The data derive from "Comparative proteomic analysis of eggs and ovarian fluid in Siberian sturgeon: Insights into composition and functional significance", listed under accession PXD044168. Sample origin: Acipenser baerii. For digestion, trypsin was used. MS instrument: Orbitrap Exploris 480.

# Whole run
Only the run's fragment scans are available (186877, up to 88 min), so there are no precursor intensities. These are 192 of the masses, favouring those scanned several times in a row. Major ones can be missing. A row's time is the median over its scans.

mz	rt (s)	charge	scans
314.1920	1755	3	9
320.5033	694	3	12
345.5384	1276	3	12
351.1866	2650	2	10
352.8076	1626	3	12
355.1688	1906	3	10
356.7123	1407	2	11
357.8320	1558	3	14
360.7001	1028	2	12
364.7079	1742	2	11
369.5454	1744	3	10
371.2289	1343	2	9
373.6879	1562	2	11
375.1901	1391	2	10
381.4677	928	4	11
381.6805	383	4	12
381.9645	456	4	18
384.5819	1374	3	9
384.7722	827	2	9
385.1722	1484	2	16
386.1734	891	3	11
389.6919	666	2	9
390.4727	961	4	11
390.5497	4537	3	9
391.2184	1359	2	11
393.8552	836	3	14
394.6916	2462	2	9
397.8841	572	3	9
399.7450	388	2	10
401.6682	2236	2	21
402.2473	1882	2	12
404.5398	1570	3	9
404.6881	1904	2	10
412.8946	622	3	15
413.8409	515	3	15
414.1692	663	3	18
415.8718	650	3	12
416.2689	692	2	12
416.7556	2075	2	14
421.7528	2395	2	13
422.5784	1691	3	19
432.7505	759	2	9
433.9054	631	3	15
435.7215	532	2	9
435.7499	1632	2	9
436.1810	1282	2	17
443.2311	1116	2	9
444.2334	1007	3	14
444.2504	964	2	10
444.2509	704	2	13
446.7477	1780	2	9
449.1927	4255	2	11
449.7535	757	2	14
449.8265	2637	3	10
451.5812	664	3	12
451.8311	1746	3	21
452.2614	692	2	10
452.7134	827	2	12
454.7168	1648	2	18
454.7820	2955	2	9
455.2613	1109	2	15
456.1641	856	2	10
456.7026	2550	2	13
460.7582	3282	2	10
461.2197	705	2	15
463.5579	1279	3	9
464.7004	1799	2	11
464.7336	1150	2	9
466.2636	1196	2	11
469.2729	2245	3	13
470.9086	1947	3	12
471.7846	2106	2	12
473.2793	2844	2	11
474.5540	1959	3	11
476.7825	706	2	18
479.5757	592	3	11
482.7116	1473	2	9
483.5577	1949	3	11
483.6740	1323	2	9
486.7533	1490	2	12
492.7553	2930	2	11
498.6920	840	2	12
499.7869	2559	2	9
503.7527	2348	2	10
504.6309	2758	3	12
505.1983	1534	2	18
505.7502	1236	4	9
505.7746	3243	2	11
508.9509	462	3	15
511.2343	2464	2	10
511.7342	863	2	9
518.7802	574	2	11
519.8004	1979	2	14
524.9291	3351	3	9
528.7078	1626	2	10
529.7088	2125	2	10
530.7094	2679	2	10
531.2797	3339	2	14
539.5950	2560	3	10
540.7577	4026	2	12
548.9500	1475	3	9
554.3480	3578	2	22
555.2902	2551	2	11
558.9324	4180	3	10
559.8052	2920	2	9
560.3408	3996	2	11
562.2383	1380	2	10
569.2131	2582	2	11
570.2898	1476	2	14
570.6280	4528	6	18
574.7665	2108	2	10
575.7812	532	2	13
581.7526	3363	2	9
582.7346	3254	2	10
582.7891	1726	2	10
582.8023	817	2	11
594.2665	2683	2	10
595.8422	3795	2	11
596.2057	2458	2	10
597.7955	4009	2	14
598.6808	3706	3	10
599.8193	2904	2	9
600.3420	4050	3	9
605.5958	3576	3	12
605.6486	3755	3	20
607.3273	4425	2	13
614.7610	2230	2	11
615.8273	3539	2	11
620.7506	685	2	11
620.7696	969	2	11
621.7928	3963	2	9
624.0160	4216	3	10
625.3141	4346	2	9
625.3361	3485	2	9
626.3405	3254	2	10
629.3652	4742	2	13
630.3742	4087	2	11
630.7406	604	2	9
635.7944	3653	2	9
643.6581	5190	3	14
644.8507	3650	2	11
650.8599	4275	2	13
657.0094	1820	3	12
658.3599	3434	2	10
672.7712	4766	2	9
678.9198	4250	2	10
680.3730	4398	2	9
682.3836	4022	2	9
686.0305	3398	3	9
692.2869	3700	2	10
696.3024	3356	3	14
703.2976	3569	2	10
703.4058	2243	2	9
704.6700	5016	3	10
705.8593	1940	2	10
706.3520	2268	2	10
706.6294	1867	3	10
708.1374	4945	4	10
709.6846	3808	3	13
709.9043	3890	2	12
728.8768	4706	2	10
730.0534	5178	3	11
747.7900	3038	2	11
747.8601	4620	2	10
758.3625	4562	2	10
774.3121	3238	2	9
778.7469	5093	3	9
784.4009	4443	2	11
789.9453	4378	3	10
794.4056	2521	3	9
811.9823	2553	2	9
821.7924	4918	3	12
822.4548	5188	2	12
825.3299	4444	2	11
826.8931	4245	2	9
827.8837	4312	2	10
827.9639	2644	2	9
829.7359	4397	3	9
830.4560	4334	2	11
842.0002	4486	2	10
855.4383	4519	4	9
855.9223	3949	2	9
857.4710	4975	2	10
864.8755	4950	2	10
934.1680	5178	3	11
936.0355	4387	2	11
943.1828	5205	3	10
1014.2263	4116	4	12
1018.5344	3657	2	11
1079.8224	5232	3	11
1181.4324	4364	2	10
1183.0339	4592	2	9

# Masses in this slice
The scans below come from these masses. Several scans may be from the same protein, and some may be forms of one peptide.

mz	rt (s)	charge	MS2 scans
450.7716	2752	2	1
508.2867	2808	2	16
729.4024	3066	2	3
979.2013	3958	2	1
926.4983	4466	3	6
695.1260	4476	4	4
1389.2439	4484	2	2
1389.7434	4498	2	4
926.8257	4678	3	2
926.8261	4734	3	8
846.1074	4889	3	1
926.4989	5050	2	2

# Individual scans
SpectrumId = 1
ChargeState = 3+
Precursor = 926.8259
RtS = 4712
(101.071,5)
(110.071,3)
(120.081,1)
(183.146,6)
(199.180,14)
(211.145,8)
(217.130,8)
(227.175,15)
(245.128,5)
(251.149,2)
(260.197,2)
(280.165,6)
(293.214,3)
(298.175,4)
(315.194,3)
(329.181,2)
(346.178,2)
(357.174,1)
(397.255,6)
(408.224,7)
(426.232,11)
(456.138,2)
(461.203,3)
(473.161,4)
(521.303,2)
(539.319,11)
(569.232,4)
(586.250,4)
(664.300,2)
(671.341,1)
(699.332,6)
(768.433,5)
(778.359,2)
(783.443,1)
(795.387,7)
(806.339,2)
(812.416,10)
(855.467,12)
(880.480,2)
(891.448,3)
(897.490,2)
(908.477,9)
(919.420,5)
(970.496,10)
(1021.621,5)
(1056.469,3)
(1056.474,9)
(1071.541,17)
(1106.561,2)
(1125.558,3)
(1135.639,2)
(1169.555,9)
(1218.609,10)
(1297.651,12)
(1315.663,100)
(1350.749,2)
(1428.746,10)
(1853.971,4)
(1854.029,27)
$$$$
Sequence: LLIN(+0.98)NNEIPLSQLPFTDSSGNIHIK
Reliability: 40%
Other possibilities: LLINN(+0.98)NEIPLSQLPFTDSSGNIHIK [35%]; LLINNN(+0.98)EIPLSQLPFTDSSGNIHIK [15%]
The peaks do not settle the modification site.
Matched peaks (top candidate): immonium Q (101.071), immonium H (110.071), immonium F (120.081), a2+ (199.180), int(IP) (211.145), b2+ (227.175), int(PF) (245.128), int(IH) (251.149), y2+ (260.197), int(PLS-H2O) (280.165), int(PLS) (298.175), int(LSQ) (329.181), int(PFT) (346.178), int(NEI) (357.174), y3+ (397.255), int(PLSQ) (426.232), int(PFTD) (461.203), int(N(+0.98)NNE) (473.161), int(PLSQL) (539.319), y7+ (768.433), b7-NH3+ (795.387), b7+ (812.416), y8+ (855.467), b8-NH3+ (908.477), y9+ (970.496), y10+ (1071.541), b10+ (1135.639), y11+ (1218.609), y12-H2O+ (1297.651), y12+ (1315.663), y13+ (1428.746), y17+ (1853.971)

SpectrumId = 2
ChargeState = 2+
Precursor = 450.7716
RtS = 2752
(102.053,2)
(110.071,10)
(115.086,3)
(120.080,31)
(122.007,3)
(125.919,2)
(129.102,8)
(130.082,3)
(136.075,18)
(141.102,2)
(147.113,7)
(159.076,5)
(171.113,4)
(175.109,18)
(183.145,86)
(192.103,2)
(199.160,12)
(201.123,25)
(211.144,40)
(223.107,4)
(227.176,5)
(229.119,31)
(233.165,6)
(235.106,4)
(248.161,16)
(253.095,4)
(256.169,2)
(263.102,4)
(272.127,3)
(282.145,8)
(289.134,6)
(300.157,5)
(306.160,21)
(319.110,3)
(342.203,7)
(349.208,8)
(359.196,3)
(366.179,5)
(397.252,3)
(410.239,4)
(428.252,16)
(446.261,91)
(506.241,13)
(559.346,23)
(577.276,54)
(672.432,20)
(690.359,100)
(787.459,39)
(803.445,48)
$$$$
Sequence: IDILPTTK
Reliability: 99%
Other possibilities: none
Matched peaks: y1-H2O+ (129.102), y1+ (147.113), a2+ (201.123), b2+ (229.119), y2+ (248.161), int(PTT-H2O) (282.145), int(PTT) (300.157), b3+ (342.203), y3+ (349.208), y4-H2O+ (428.252), y4+ (446.261), y5+ (559.346), y6+ (672.432), y7+ (787.459)

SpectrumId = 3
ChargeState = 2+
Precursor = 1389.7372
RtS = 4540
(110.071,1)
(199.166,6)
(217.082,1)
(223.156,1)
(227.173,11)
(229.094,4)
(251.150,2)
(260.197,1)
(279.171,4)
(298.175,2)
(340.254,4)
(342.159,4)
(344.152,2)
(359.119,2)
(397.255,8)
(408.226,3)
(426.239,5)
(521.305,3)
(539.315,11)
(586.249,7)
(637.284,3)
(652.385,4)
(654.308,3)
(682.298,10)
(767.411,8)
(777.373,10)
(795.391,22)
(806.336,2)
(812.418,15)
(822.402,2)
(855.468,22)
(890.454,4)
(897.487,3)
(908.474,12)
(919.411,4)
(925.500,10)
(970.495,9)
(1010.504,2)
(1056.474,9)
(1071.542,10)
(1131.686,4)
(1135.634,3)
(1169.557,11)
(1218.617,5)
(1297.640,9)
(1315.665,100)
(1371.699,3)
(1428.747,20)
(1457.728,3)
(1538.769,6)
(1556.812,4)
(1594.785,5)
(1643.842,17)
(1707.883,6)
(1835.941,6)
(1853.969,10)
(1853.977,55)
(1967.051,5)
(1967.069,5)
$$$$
Sequence: LLIN(+0.98)NNEIPLSQLPFTDSSGNIHIK
Reliability: 40%
Other possibilities: LLINN(+0.98)NEIPLSQLPFTDSSGNIHIK [40%]; LLINNN(+0.98)EIPLSQLPFTDSSGNIHIK [15%]
The peaks do not settle the modification site.
Matched peaks (top candidate): immonium H (110.071), int(TD) (217.082), int(IH-CO) (223.156), b2+ (227.173), int(NN) (229.094), int(IH) (251.150), y2+ (260.197), int(PLS) (298.175), y3+ (397.255), int(PLSQL) (539.315), b7-NH3+ (795.391), b7+ (812.418), y8+ (855.468), b8-NH3+ (908.474), b8+ (925.500), y9+ (970.495), y10+ (1071.542), b10+ (1135.634), y11+ (1218.617), y12+ (1315.665), y13+ (1428.747), y14+ (1556.812), y15+ (1643.842), y17+ (1853.977), y18+ (1967.051)

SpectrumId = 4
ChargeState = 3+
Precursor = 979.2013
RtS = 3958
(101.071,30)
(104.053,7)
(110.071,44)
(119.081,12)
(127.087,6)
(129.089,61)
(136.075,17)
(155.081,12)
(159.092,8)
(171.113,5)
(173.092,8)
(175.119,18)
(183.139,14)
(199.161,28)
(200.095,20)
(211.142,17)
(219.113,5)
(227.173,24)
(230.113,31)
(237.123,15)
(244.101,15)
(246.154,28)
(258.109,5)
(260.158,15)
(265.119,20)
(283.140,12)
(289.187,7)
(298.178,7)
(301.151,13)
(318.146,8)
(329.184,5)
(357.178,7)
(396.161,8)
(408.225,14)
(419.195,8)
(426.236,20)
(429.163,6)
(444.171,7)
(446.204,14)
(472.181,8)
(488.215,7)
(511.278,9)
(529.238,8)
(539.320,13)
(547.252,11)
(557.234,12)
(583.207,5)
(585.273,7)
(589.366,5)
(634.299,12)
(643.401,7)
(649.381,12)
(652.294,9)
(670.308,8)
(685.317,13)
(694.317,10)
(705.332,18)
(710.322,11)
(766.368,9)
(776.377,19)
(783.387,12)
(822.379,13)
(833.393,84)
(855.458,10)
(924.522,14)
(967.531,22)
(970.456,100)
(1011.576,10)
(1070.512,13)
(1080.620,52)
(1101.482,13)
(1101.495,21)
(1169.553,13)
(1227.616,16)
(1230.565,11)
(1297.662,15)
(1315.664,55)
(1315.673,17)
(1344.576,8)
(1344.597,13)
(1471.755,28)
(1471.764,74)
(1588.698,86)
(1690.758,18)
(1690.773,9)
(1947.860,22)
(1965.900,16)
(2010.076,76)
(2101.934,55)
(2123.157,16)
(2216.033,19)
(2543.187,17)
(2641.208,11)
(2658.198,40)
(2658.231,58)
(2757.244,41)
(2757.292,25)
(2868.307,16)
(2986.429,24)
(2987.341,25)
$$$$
Sequence: LLINNNEIPLSQLPFTDSSGNIHIKR with an M+2 precursor
Reliability: 70%
Other possibilities: something unlisted [30%]
Matched peaks: immonium Q (101.071), immonium H (110.071), y1+ (175.119), b2+ (227.173), b8+ (924.522), y9+ (1011.576), y23++ (1297.662), y13+ (1471.764), b18+ (2010.076), y19+ (2123.157)

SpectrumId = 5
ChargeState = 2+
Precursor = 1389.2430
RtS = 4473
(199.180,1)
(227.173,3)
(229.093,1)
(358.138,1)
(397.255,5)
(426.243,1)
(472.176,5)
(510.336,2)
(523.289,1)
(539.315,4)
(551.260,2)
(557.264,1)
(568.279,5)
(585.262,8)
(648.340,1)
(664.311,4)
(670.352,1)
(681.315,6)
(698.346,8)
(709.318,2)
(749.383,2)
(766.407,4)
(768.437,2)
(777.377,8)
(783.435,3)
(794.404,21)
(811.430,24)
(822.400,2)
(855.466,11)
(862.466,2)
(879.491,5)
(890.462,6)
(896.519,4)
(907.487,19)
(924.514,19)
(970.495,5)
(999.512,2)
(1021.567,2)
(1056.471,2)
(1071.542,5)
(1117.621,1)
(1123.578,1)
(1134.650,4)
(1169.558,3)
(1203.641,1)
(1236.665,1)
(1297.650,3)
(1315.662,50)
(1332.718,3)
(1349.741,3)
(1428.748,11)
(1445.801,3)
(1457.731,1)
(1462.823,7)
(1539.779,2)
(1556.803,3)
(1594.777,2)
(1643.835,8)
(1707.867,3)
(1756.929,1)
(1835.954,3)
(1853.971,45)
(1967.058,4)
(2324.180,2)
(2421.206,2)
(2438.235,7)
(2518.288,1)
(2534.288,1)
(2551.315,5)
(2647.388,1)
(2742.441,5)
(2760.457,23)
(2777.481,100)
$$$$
Sequence: LLINNNEIPLSQLPFTDSSGNIHIK
Reliability: 99%
Other possibilities: none
Matched peaks: a2+ (199.180), b2+ (227.173), int(NN) (229.093), int(NNE) (358.138), y3+ (397.255), int(NNNE) (472.176), y4+ (510.336), int(PLSQL) (539.315), y7+ (768.437), a7+ (783.435), b7-NH3+ (794.404), b7+ (811.430), y8+ (855.466), a8+ (896.519), b8-NH3+ (907.487), b8+ (924.514), y9+ (970.495), b9+ (1021.567), y10+ (1071.542), b10-NH3+ (1117.621), b10+ (1134.650), y12-H2O+ (1297.650), y12+ (1315.662), b12+ (1349.741), y13+ (1428.748), b13-NH3+ (1445.801), b13+ (1462.823), y14-NH3+ (1539.779), y14+ (1556.803), y15+ (1643.835), y16+ (1756.929), y17-H2O+ (1835.954), y17+ (1853.971), y18+ (1967.058), y21+ (2324.180), y22-NH3+ (2421.206), y22+ (2438.235), b23+ (2518.288), y23-NH3+ (2534.288), y23+ (2551.315), y24-NH3+ (2647.388), precursor+ (2777.481)

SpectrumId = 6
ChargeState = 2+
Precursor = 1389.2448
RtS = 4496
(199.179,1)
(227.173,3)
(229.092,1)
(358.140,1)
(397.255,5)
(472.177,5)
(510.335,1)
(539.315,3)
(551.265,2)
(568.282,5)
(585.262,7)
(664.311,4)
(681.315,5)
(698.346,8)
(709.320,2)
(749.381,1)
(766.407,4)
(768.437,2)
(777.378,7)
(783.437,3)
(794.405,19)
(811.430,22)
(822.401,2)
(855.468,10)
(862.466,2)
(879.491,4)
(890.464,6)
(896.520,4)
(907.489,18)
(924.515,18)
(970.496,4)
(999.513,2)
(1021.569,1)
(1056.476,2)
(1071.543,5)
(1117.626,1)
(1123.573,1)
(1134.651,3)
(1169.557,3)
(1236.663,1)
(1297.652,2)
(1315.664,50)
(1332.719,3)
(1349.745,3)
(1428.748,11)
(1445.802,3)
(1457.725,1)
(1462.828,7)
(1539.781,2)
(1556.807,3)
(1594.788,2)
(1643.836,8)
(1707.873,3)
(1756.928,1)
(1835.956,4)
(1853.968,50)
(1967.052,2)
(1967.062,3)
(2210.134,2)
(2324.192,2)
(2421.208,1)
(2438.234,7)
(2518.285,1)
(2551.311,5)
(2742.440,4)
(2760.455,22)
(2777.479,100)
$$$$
Same precursor as scan 5 and at about the same time. Shared peaks include that scan's y14+, y15+, y16+, y17+, y18+, y21+, y22+ and y23+.
Sequence: LLINNNEIPLSQLPFTDSSGNIHIK
Reliability: 99%
Other possibilities: none
Matched peaks: a2+ (199.179), b2+ (227.173), int(NN) (229.092), y3+ (397.255), int(NNNE) (472.177), y4+ (510.335), int(PLSQL) (539.315), y7+ (768.437), a7+ (783.437), b7-NH3+ (794.405), b7+ (811.430), y8+ (855.468), a8+ (896.520), b8-NH3+ (907.489), b8+ (924.515), y9+ (970.496), b9+ (1021.569), y10+ (1071.543), b10-NH3+ (1117.626), b10+ (1134.651), y12-H2O+ (1297.652), y12+ (1315.664), b12+ (1349.745), y13+ (1428.748), b13-NH3+ (1445.802), b13+ (1462.828), y14-NH3+ (1539.781), y14+ (1556.807), y15+ (1643.836), y16+ (1756.928), y17-H2O+ (1835.956), y17+ (1853.968), y18+ (1967.062), y20+ (2210.134), y21+ (2324.192), y22-NH3+ (2421.208), y22+ (2438.234), b23+ (2518.285), y23+ (2551.311), precursor+ (2777.479)

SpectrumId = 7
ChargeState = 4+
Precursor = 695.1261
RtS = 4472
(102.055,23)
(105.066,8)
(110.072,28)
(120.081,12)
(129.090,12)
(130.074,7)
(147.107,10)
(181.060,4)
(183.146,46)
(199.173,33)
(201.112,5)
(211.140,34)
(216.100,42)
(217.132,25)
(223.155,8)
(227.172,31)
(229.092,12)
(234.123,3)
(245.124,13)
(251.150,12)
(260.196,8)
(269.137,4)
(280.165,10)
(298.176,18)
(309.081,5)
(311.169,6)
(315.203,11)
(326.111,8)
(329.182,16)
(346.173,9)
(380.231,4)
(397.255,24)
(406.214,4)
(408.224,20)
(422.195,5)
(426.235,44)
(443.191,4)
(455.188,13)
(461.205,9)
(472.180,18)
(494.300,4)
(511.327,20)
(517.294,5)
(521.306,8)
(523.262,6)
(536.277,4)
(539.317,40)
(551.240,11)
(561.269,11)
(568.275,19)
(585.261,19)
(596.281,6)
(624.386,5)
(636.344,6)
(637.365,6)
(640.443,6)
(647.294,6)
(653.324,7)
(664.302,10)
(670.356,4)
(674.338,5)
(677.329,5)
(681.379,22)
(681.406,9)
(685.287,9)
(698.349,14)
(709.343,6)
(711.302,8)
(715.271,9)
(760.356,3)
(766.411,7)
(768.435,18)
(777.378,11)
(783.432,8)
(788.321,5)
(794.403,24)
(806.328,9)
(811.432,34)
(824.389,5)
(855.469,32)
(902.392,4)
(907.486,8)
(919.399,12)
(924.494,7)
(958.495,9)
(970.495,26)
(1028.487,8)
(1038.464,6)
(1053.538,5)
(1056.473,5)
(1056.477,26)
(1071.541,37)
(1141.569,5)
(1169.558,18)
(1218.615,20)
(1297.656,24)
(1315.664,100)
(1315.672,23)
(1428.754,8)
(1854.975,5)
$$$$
The same neutral mass as scan 6, in a different charge state and at about the same time. The peaks in common include scan 6's b7+, y3+, y7+, y8+, y9+, y10+, y12+ and y13+.
Sequence: LLINNNEIPLSQLPFTDSSGNIHIK
Reliability: 99%
Other possibilities: none
Matched peaks: immonium E (102.055), immonium H (110.072), immonium F (120.081), b2+ (227.172), y2+ (260.196), int(PLS-H2O) (280.165), int(PLS) (298.176), int(LSQ-H2O) (311.169), int(LSQ) (329.182), y3-NH3+ (380.231), y3+ (397.255), int(PLSQ) (426.235), int(PFTD) (461.205), int(NNNE) (472.180), y10++ (536.277), int(PLSQL) (539.317), y5+ (624.386), y6+ (681.406), y7+ (768.435), a7+ (783.432), b7-NH3+ (794.403), b7+ (811.432), y8+ (855.469), b8-NH3+ (907.486), y9+ (970.495), y10-H2O+ (1053.538), y10+ (1071.541), y11+ (1218.615), y12-H2O+ (1297.656), y12+ (1315.664), y13+ (1428.754)

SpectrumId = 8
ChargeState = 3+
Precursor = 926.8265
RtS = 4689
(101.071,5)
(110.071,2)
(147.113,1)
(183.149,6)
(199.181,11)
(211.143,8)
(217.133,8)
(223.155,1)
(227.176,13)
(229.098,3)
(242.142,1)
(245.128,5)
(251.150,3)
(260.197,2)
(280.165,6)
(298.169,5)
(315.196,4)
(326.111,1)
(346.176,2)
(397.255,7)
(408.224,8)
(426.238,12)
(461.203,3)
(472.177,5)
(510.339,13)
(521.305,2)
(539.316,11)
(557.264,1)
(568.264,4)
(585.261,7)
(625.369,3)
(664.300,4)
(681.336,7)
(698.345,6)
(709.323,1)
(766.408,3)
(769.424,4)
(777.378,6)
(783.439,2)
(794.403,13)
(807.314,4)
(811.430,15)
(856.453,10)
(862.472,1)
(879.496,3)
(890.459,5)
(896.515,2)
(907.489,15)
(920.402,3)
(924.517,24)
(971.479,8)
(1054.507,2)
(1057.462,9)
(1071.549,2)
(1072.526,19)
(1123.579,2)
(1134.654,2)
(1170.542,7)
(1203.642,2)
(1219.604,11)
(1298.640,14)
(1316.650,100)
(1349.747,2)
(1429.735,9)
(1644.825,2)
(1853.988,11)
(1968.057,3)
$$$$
Relative to scan 7, the neutral mass is about 0.98 Da heavier. Shared peaks include that scan's b2+, b7+, y2+ and y3+. Shifted by that mass: scan 7's y5+ to 625.369, y7+ to 769.424, y8+ to 856.453, y9+ to 971.479, y10+ to 1072.526.
Sequence: LLINNNEIPLSQLPFTDSSGN(+0.98)IHIK
Reliability: 99%
Other possibilities: none
Matched peaks: immonium Q (101.071), immonium H (110.071), y1+ (147.113), int(IP-CO) (183.149), a2+ (199.181), int(IP) (211.143), int(PF-CO) (217.133), int(IH-CO) (223.155), b2+ (227.176), int(PF) (245.128), int(IH) (251.150), y2+ (260.197), int(PFT) (346.176), y3+ (397.255), int(PLSQ) (426.238), int(PFTD) (461.203), int(NNNE) (472.177), y4+ (510.339), int(PLSQL) (539.316), y5+ (625.369), y7+ (769.424), a7+ (783.439), b7-NH3+ (794.403), b7+ (811.430), y8+ (856.453), b8-NH3+ (907.489), b8+ (924.517), y9+ (971.479), y10+ (1072.526), b10+ (1134.654), y11+ (1219.604), y12-H2O+ (1298.640), y12+ (1316.650), b12+ (1349.747), y13+ (1429.735), y15+ (1644.825), y18+ (1968.057)

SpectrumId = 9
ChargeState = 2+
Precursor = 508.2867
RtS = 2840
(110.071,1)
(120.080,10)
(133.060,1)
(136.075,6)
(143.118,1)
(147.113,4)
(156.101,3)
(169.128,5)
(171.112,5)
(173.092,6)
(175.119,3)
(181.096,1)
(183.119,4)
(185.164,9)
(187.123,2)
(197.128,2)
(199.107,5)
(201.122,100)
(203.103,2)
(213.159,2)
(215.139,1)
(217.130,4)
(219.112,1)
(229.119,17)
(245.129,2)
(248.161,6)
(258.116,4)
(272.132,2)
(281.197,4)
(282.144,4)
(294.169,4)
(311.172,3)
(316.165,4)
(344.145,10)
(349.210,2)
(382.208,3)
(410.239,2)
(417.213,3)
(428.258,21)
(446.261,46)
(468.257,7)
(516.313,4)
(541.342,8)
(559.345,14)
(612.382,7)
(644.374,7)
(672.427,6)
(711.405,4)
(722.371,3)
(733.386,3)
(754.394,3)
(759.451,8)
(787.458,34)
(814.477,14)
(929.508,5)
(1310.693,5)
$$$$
Relative to scan 2, the neutral mass is about 115.03 Da heavier. The peaks in common include scan 2's y1+, y2+, y3+, y4+, y5+, y6+ and y7+. Moved by the same mass: scan 2's b2+ to 344.145 (b3+ here).
Sequence: DIDILPTTK
Reliability: 99%
Other possibilities: none
Matched peaks: y1+ (147.113), int(PT-CO) (171.112), int(PT-H2O) (181.096), int(PT) (199.107), a2+ (201.122), int(TT) (203.103), b2+ (229.119), y2+ (248.161), b3+ (344.145), y3+ (349.210), y4+ (446.261), y5+ (559.345), y6+ (672.427), y7+ (787.458)

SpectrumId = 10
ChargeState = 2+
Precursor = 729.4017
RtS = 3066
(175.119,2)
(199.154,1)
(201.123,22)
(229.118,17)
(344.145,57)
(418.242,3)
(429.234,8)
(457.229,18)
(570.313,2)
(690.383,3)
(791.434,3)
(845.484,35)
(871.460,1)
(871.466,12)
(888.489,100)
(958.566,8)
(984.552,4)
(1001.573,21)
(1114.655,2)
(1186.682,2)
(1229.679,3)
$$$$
Compared with scan 9, this peptide measures about 442.23 Da heavier. Recurring here: scan 9's b2+ and b3+. Shifted by that mass: scan 9's y2+ to 690.383 (y6+ here), y3+ to 791.434 (y7+ here), y4+ to 888.489 (y8+ here), y5+ to 1001.573 (y9+ here), y6+ to 1114.655 (y10+ here).
Sequence: DIDILPTTK(+43.01)GSVR
Reliability: 90%
Other possibilities: none
Matched peaks: y1+ (175.119), a2+ (201.123), b2+ (229.118), b3+ (344.145), y4+ (418.242), a4+ (429.234), b4+ (457.229), b5+ (570.313), y6+ (690.383), y7+ (791.434), y8-NH3+ (871.466), y8+ (888.489), y9-NH3+ (984.552), y9+ (1001.573), y10+ (1114.655), y11+ (1229.679)

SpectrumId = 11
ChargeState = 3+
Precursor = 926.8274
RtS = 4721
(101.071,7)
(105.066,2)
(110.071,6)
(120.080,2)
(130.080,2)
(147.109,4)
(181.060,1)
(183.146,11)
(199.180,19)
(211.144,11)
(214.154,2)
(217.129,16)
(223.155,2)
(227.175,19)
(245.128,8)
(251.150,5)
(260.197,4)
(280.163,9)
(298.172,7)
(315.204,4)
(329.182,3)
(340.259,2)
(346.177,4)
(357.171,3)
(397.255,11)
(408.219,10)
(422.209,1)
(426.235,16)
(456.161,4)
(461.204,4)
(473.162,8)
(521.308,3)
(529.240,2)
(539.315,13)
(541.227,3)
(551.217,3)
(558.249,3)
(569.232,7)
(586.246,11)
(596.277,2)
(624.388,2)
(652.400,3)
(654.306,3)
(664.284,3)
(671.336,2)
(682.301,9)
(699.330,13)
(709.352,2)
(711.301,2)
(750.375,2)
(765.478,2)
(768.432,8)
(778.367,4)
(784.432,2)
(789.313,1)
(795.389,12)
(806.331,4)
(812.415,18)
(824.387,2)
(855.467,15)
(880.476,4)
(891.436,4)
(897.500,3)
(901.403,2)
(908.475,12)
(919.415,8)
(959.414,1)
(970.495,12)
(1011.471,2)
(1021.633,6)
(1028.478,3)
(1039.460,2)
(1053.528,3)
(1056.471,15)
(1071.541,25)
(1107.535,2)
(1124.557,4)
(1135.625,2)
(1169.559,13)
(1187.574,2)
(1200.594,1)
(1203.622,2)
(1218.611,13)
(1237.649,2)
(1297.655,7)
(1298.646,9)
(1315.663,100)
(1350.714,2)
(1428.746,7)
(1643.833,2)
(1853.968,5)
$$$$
Sequence: LLIN(+0.98)NNEIPLSQLPFTDSSGNIHIK
Reliability: 40%
Other possibilities: LLINN(+0.98)NEIPLSQLPFTDSSGNIHIK [40%]; LLINNN(+0.98)EIPLSQLPFTDSSGNIHIK [15%]
The peaks do not settle the modification site.
Matched peaks (top candidate): immonium Q (101.071), immonium H (110.071), immonium F (120.080), a2+ (199.180), int(IP) (211.144), int(IH-CO) (223.155), b2+ (227.175), int(PF) (245.128), int(IH) (251.150), y2+ (260.197), int(LSQ) (329.182), b3+ (340.259), int(PFT) (346.177), y3+ (397.255), int(PLSQ) (426.235), int(PFTD) (461.204), int(N(+0.98)NNE) (473.162), int(PLSQL) (539.315), y5+ (624.388), y7+ (768.432), b7-NH3+ (795.389), b7+ (812.415), y8+ (855.467), b8-NH3+ (908.475), y9+ (970.495), y10-H2O+ (1053.528), y10+ (1071.541), b10+ (1135.625), y11-H2O+ (1200.594), y11+ (1218.611), y12-H2O+ (1297.655), y12-NH3+ (1298.646), y12+ (1315.663), b12+ (1350.714), y13+ (1428.746), y15+ (1643.833), y17+ (1853.968)

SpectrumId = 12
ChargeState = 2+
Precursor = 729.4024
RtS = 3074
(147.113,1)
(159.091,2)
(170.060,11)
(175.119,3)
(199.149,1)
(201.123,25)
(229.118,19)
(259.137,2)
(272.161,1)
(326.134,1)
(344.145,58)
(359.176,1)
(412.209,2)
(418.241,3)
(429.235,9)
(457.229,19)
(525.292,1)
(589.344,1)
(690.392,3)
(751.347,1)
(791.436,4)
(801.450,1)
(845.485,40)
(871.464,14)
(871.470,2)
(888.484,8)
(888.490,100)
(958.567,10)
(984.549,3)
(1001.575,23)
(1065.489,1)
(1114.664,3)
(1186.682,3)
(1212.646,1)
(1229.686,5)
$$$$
Same precursor as scan 10 and at about the same time. The peaks in common include scan 10's y1+, y4+, y6+, y7+, y8+, y9+, y10+ and y11+.
Sequence: DIDILPTTK(+43.01)GSVR
Reliability: 90%
Other possibilities: none
Matched peaks: y1+ (175.119), a2+ (201.123), b2+ (229.118), b3-H2O+ (326.134), b3+ (344.145), y4+ (418.241), a4+ (429.235), b4+ (457.229), y5+ (589.344), y6+ (690.392), y7+ (791.436), y8-NH3+ (871.464), y8+ (888.490), y9-NH3+ (984.549), y9+ (1001.575), y10+ (1114.664), y11+ (1229.686)

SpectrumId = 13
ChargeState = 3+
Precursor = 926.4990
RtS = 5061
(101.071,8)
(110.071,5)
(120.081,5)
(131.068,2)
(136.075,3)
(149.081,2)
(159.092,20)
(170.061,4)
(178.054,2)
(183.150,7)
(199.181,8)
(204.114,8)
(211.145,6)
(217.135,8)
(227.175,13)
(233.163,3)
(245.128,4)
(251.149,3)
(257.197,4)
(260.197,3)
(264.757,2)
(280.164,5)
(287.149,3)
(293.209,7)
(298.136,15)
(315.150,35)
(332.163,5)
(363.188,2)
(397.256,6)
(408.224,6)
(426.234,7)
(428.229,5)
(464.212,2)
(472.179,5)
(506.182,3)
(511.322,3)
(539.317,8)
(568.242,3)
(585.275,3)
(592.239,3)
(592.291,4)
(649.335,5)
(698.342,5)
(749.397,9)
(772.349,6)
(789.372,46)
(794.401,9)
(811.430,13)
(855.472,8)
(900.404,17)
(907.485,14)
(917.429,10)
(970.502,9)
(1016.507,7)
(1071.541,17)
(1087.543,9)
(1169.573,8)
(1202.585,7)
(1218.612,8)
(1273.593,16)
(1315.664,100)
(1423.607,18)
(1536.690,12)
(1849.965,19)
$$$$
The same neutral mass as scan 7, in a different charge state, but 10 min later. Shared peaks include that scan's b7+, y2+, y3+, y8+, y9+, y10+, y11+ and y12+.
Sequence: LLINNNEIPLSQLPFTDSSGNIHIK
Reliability: 90%
Other possibilities: none
Matched peaks: immonium Q (101.071), immonium H (110.071), immonium F (120.081), a2+ (199.181), b2+ (227.175), y2+ (260.197), y3+ (397.256), int(PLSQ) (426.234), int(NNNE) (472.179), int(PLSQL) (539.317), y12-H2O++ (649.335), b7-NH3+ (794.401), b7+ (811.430), y8+ (855.472), b8-NH3+ (907.485), y9+ (970.502), y10+ (1071.541), y11+ (1218.612), y12+ (1315.664)

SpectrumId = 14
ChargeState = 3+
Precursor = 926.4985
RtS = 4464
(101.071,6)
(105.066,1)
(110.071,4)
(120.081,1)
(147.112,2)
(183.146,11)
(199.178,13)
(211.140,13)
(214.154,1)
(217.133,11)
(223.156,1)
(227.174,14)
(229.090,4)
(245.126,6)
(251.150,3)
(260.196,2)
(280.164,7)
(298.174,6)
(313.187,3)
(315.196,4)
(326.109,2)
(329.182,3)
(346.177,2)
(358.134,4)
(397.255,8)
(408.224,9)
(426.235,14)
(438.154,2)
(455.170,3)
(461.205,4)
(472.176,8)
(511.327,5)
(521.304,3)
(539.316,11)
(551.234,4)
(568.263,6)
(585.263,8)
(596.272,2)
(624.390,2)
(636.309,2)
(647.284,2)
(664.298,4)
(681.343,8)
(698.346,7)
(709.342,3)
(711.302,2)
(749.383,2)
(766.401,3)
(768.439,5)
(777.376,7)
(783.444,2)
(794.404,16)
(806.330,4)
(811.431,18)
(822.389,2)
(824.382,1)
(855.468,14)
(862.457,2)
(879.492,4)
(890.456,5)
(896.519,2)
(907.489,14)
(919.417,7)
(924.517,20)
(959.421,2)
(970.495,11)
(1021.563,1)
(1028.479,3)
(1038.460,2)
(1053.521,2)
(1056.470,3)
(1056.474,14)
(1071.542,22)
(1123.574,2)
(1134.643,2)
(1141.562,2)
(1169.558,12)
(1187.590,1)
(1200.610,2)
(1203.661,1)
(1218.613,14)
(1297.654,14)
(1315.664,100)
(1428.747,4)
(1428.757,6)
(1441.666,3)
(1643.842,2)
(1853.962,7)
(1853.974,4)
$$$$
Same neutral mass as scan 6, at another charge. Shared peaks include scan 6's y7+, y8+, y9+, y10+, y12+, y13+, y15+ and y17+.
Sequence: LLINNNEIPLSQLPFTDSSGNIHIK
Reliability: 99%
Other possibilities: none
Matched peaks: immonium Q (101.071), immonium H (110.071), immonium F (120.081), y1+ (147.112), a2+ (199.178), int(PF-CO) (217.133), int(IH-CO) (223.156), b2+ (227.174), int(PF) (245.126), int(IH) (251.150), y2+ (260.196), int(PLS-H2O) (280.164), int(PLS) (298.174), int(LSQ) (329.182), int(PFT) (346.177), int(NNE) (358.134), y3+ (397.255), int(PLSQ) (426.235), int(PFTD) (461.205), int(NNNE) (472.176), int(PLSQL) (539.316), y5+ (624.390), y7+ (768.439), b7-NH3+ (794.404), b7+ (811.431), y8+ (855.468), a8+ (896.519), b8-NH3+ (907.489), b8+ (924.517), y9+ (970.495), b9+ (1021.563), y10-H2O+ (1053.521), y10+ (1071.542), b10+ (1134.643), y11-H2O+ (1200.610), b11-H2O+ (1203.661), y11+ (1218.613), y12-H2O+ (1297.654), y12+ (1315.664), y13+ (1428.747), y15+ (1643.842), y17+ (1853.974)

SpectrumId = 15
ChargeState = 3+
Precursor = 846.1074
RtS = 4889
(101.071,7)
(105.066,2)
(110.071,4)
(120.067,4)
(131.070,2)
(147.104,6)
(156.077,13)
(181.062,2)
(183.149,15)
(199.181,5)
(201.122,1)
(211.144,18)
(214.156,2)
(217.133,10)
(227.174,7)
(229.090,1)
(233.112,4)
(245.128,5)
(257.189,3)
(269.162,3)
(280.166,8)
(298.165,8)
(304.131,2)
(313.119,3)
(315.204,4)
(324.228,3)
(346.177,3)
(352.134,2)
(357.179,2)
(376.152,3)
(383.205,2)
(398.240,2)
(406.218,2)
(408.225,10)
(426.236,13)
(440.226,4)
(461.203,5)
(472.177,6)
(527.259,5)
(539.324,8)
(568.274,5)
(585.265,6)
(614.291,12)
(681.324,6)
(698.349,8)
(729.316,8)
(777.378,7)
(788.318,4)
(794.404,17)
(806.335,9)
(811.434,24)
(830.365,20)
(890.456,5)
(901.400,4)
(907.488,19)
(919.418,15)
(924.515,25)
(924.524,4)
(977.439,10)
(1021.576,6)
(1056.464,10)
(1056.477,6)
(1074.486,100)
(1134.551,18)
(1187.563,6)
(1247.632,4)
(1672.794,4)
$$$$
Compared with scan 5, the neutral mass is about 241.17 Da lighter. Shared peaks include scan 5's b2+, b7+, b8+ and b9+. Shifted by that mass: scan 5's y4+ to 269.162 (y2+ here), y7+ to 527.259 (y5+ here), y8+ to 614.291 (y6+ here), y9+ to 729.316 (y7+ here), y10+ to 830.365 (y8+ here).
Sequence: LLINNNEIPLSQLPFTDSSGNIH
Reliability: 99%
Other possibilities: none
Matched peaks: immonium Q (101.071), immonium H (110.071), y1+ (156.077), int(IP-CO) (183.149), a2+ (199.181), int(LS) (201.122), int(IP) (211.144), int(PF-CO) (217.133), b2+ (227.174), int(PF) (245.128), y2+ (269.162), int(IPL) (324.228), int(PFT) (346.177), int(NEI) (357.179), y3+ (383.205), int(PLSQ) (426.236), y4+ (440.226), int(PFTD) (461.203), int(NNNE) (472.177), y5+ (527.259), int(PLSQL) (539.324), y6+ (614.291), y7+ (729.316), b7-NH3+ (794.404), b7+ (811.434), y8+ (830.365), b8-NH3+ (907.488), b8+ (924.515), y9+ (977.439), b9+ (1021.576), y10-H2O+ (1056.477), y10+ (1074.486), y11+ (1187.563)

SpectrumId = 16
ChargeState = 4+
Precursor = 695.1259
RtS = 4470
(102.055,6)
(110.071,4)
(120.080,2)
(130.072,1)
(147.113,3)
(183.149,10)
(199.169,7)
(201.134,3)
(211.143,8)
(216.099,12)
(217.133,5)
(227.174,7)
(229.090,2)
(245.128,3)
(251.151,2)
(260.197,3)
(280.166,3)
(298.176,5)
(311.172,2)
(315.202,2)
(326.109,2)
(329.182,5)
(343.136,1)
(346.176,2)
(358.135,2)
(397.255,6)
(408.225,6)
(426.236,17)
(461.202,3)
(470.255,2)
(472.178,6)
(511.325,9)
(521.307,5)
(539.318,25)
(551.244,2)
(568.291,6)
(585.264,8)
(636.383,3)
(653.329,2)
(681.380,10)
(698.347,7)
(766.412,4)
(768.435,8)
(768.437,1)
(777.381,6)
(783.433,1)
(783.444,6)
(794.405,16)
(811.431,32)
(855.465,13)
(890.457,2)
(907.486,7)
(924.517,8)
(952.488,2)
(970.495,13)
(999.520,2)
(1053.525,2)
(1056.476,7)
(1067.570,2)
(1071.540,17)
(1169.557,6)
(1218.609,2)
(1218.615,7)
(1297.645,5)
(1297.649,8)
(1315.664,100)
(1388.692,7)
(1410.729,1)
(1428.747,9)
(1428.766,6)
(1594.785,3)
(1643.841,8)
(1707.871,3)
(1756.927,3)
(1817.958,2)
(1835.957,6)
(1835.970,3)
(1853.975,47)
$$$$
The same neutral mass as scan 6, in a different charge state and at about the same time. Shared peaks include scan 6's y8+, y9+, y10+, y12+, y13+, y15+, y16+ and y17+.
Sequence: LLINNNEIPLSQLPFTDSSGNIHIK
Reliability: 99%
Other possibilities: none
Matched peaks: immonium E (102.055), immonium H (110.071), immonium F (120.080), y1+ (147.113), int(IP-CO) (183.149), int(IP) (211.143), int(SQ) (216.099), int(PF-CO) (217.133), b2+ (227.174), int(PF) (245.128), int(IH) (251.151), y2+ (260.197), int(PLS-H2O) (280.166), int(PLS) (298.176), int(LSQ-H2O) (311.172), int(LSQ) (329.182), int(NNN) (343.136), int(PFT) (346.176), int(NNE) (358.135), y3+ (397.255), int(PLSQ) (426.236), int(PFTD) (461.202), int(NNNE) (472.178), int(PLSQL) (539.318), y7+ (768.437), a7+ (783.433), b7-NH3+ (794.405), b7+ (811.431), y8+ (855.465), b8-NH3+ (907.486), b8+ (924.517), y9-H2O+ (952.488), y9+ (970.495), y10-H2O+ (1053.525), y10+ (1071.540), y11+ (1218.609), y12-H2O+ (1297.649), y12+ (1315.664), y13-H2O+ (1410.729), y13+ (1428.747), y15+ (1643.841), y16+ (1756.927), y17-H2O+ (1835.970), y17+ (1853.975)

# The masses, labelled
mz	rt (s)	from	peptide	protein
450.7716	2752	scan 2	IDILPTTK	Vitellogenin (E1AW13)
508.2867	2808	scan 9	DIDILPTTK	Vitellogenin (E1AW13)
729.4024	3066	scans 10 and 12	DIDILPTTK(+43.01)GSVR	Vitellogenin (E1AW13)
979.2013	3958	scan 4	LLINNNEIPLSQLPFTDSSGNIHIKR with an M+2 precursor (uncertain)	Vitellogenin (E1AW13), if the peptide is right
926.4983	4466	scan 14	LLINNNEIPLSQLPFTDSSGNIHIK	Vitellogenin (E1AW13)
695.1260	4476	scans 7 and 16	LLINNNEIPLSQLPFTDSSGNIHIK	Vitellogenin (E1AW13)
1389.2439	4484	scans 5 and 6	LLINNNEIPLSQLPFTDSSGNIHIK	Vitellogenin (E1AW13)
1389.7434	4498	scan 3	LLIN(+0.98)NNEIPLSQLPFTDSSGNIHIK (site uncertain)	Vitellogenin (E1AW13)
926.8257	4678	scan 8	LLINNNEIPLSQLPFTDSSGN(+0.98)IHIK	Vitellogenin (E1AW13)
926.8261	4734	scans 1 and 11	LLIN(+0.98)NNEIPLSQLPFTDSSGNIHIK (site uncertain)	Vitellogenin (E1AW13)
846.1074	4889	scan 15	LLINNNEIPLSQLPFTDSSGNIH	Vitellogenin (E1AW13)
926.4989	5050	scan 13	LLINNNEIPLSQLPFTDSSGNIHIK	Vitellogenin (E1AW13)

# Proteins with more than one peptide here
- Scans 1, 2, 3, 5, 6, 7, 8, 9, 10, 11, 12, 13, 14, 15 and 16: 5 peptides of Vitellogenin (E1AW13, Acipenser baerii). These scans cover residues 1545-1582 of its 1669 residues. Scan 4 may belong here too.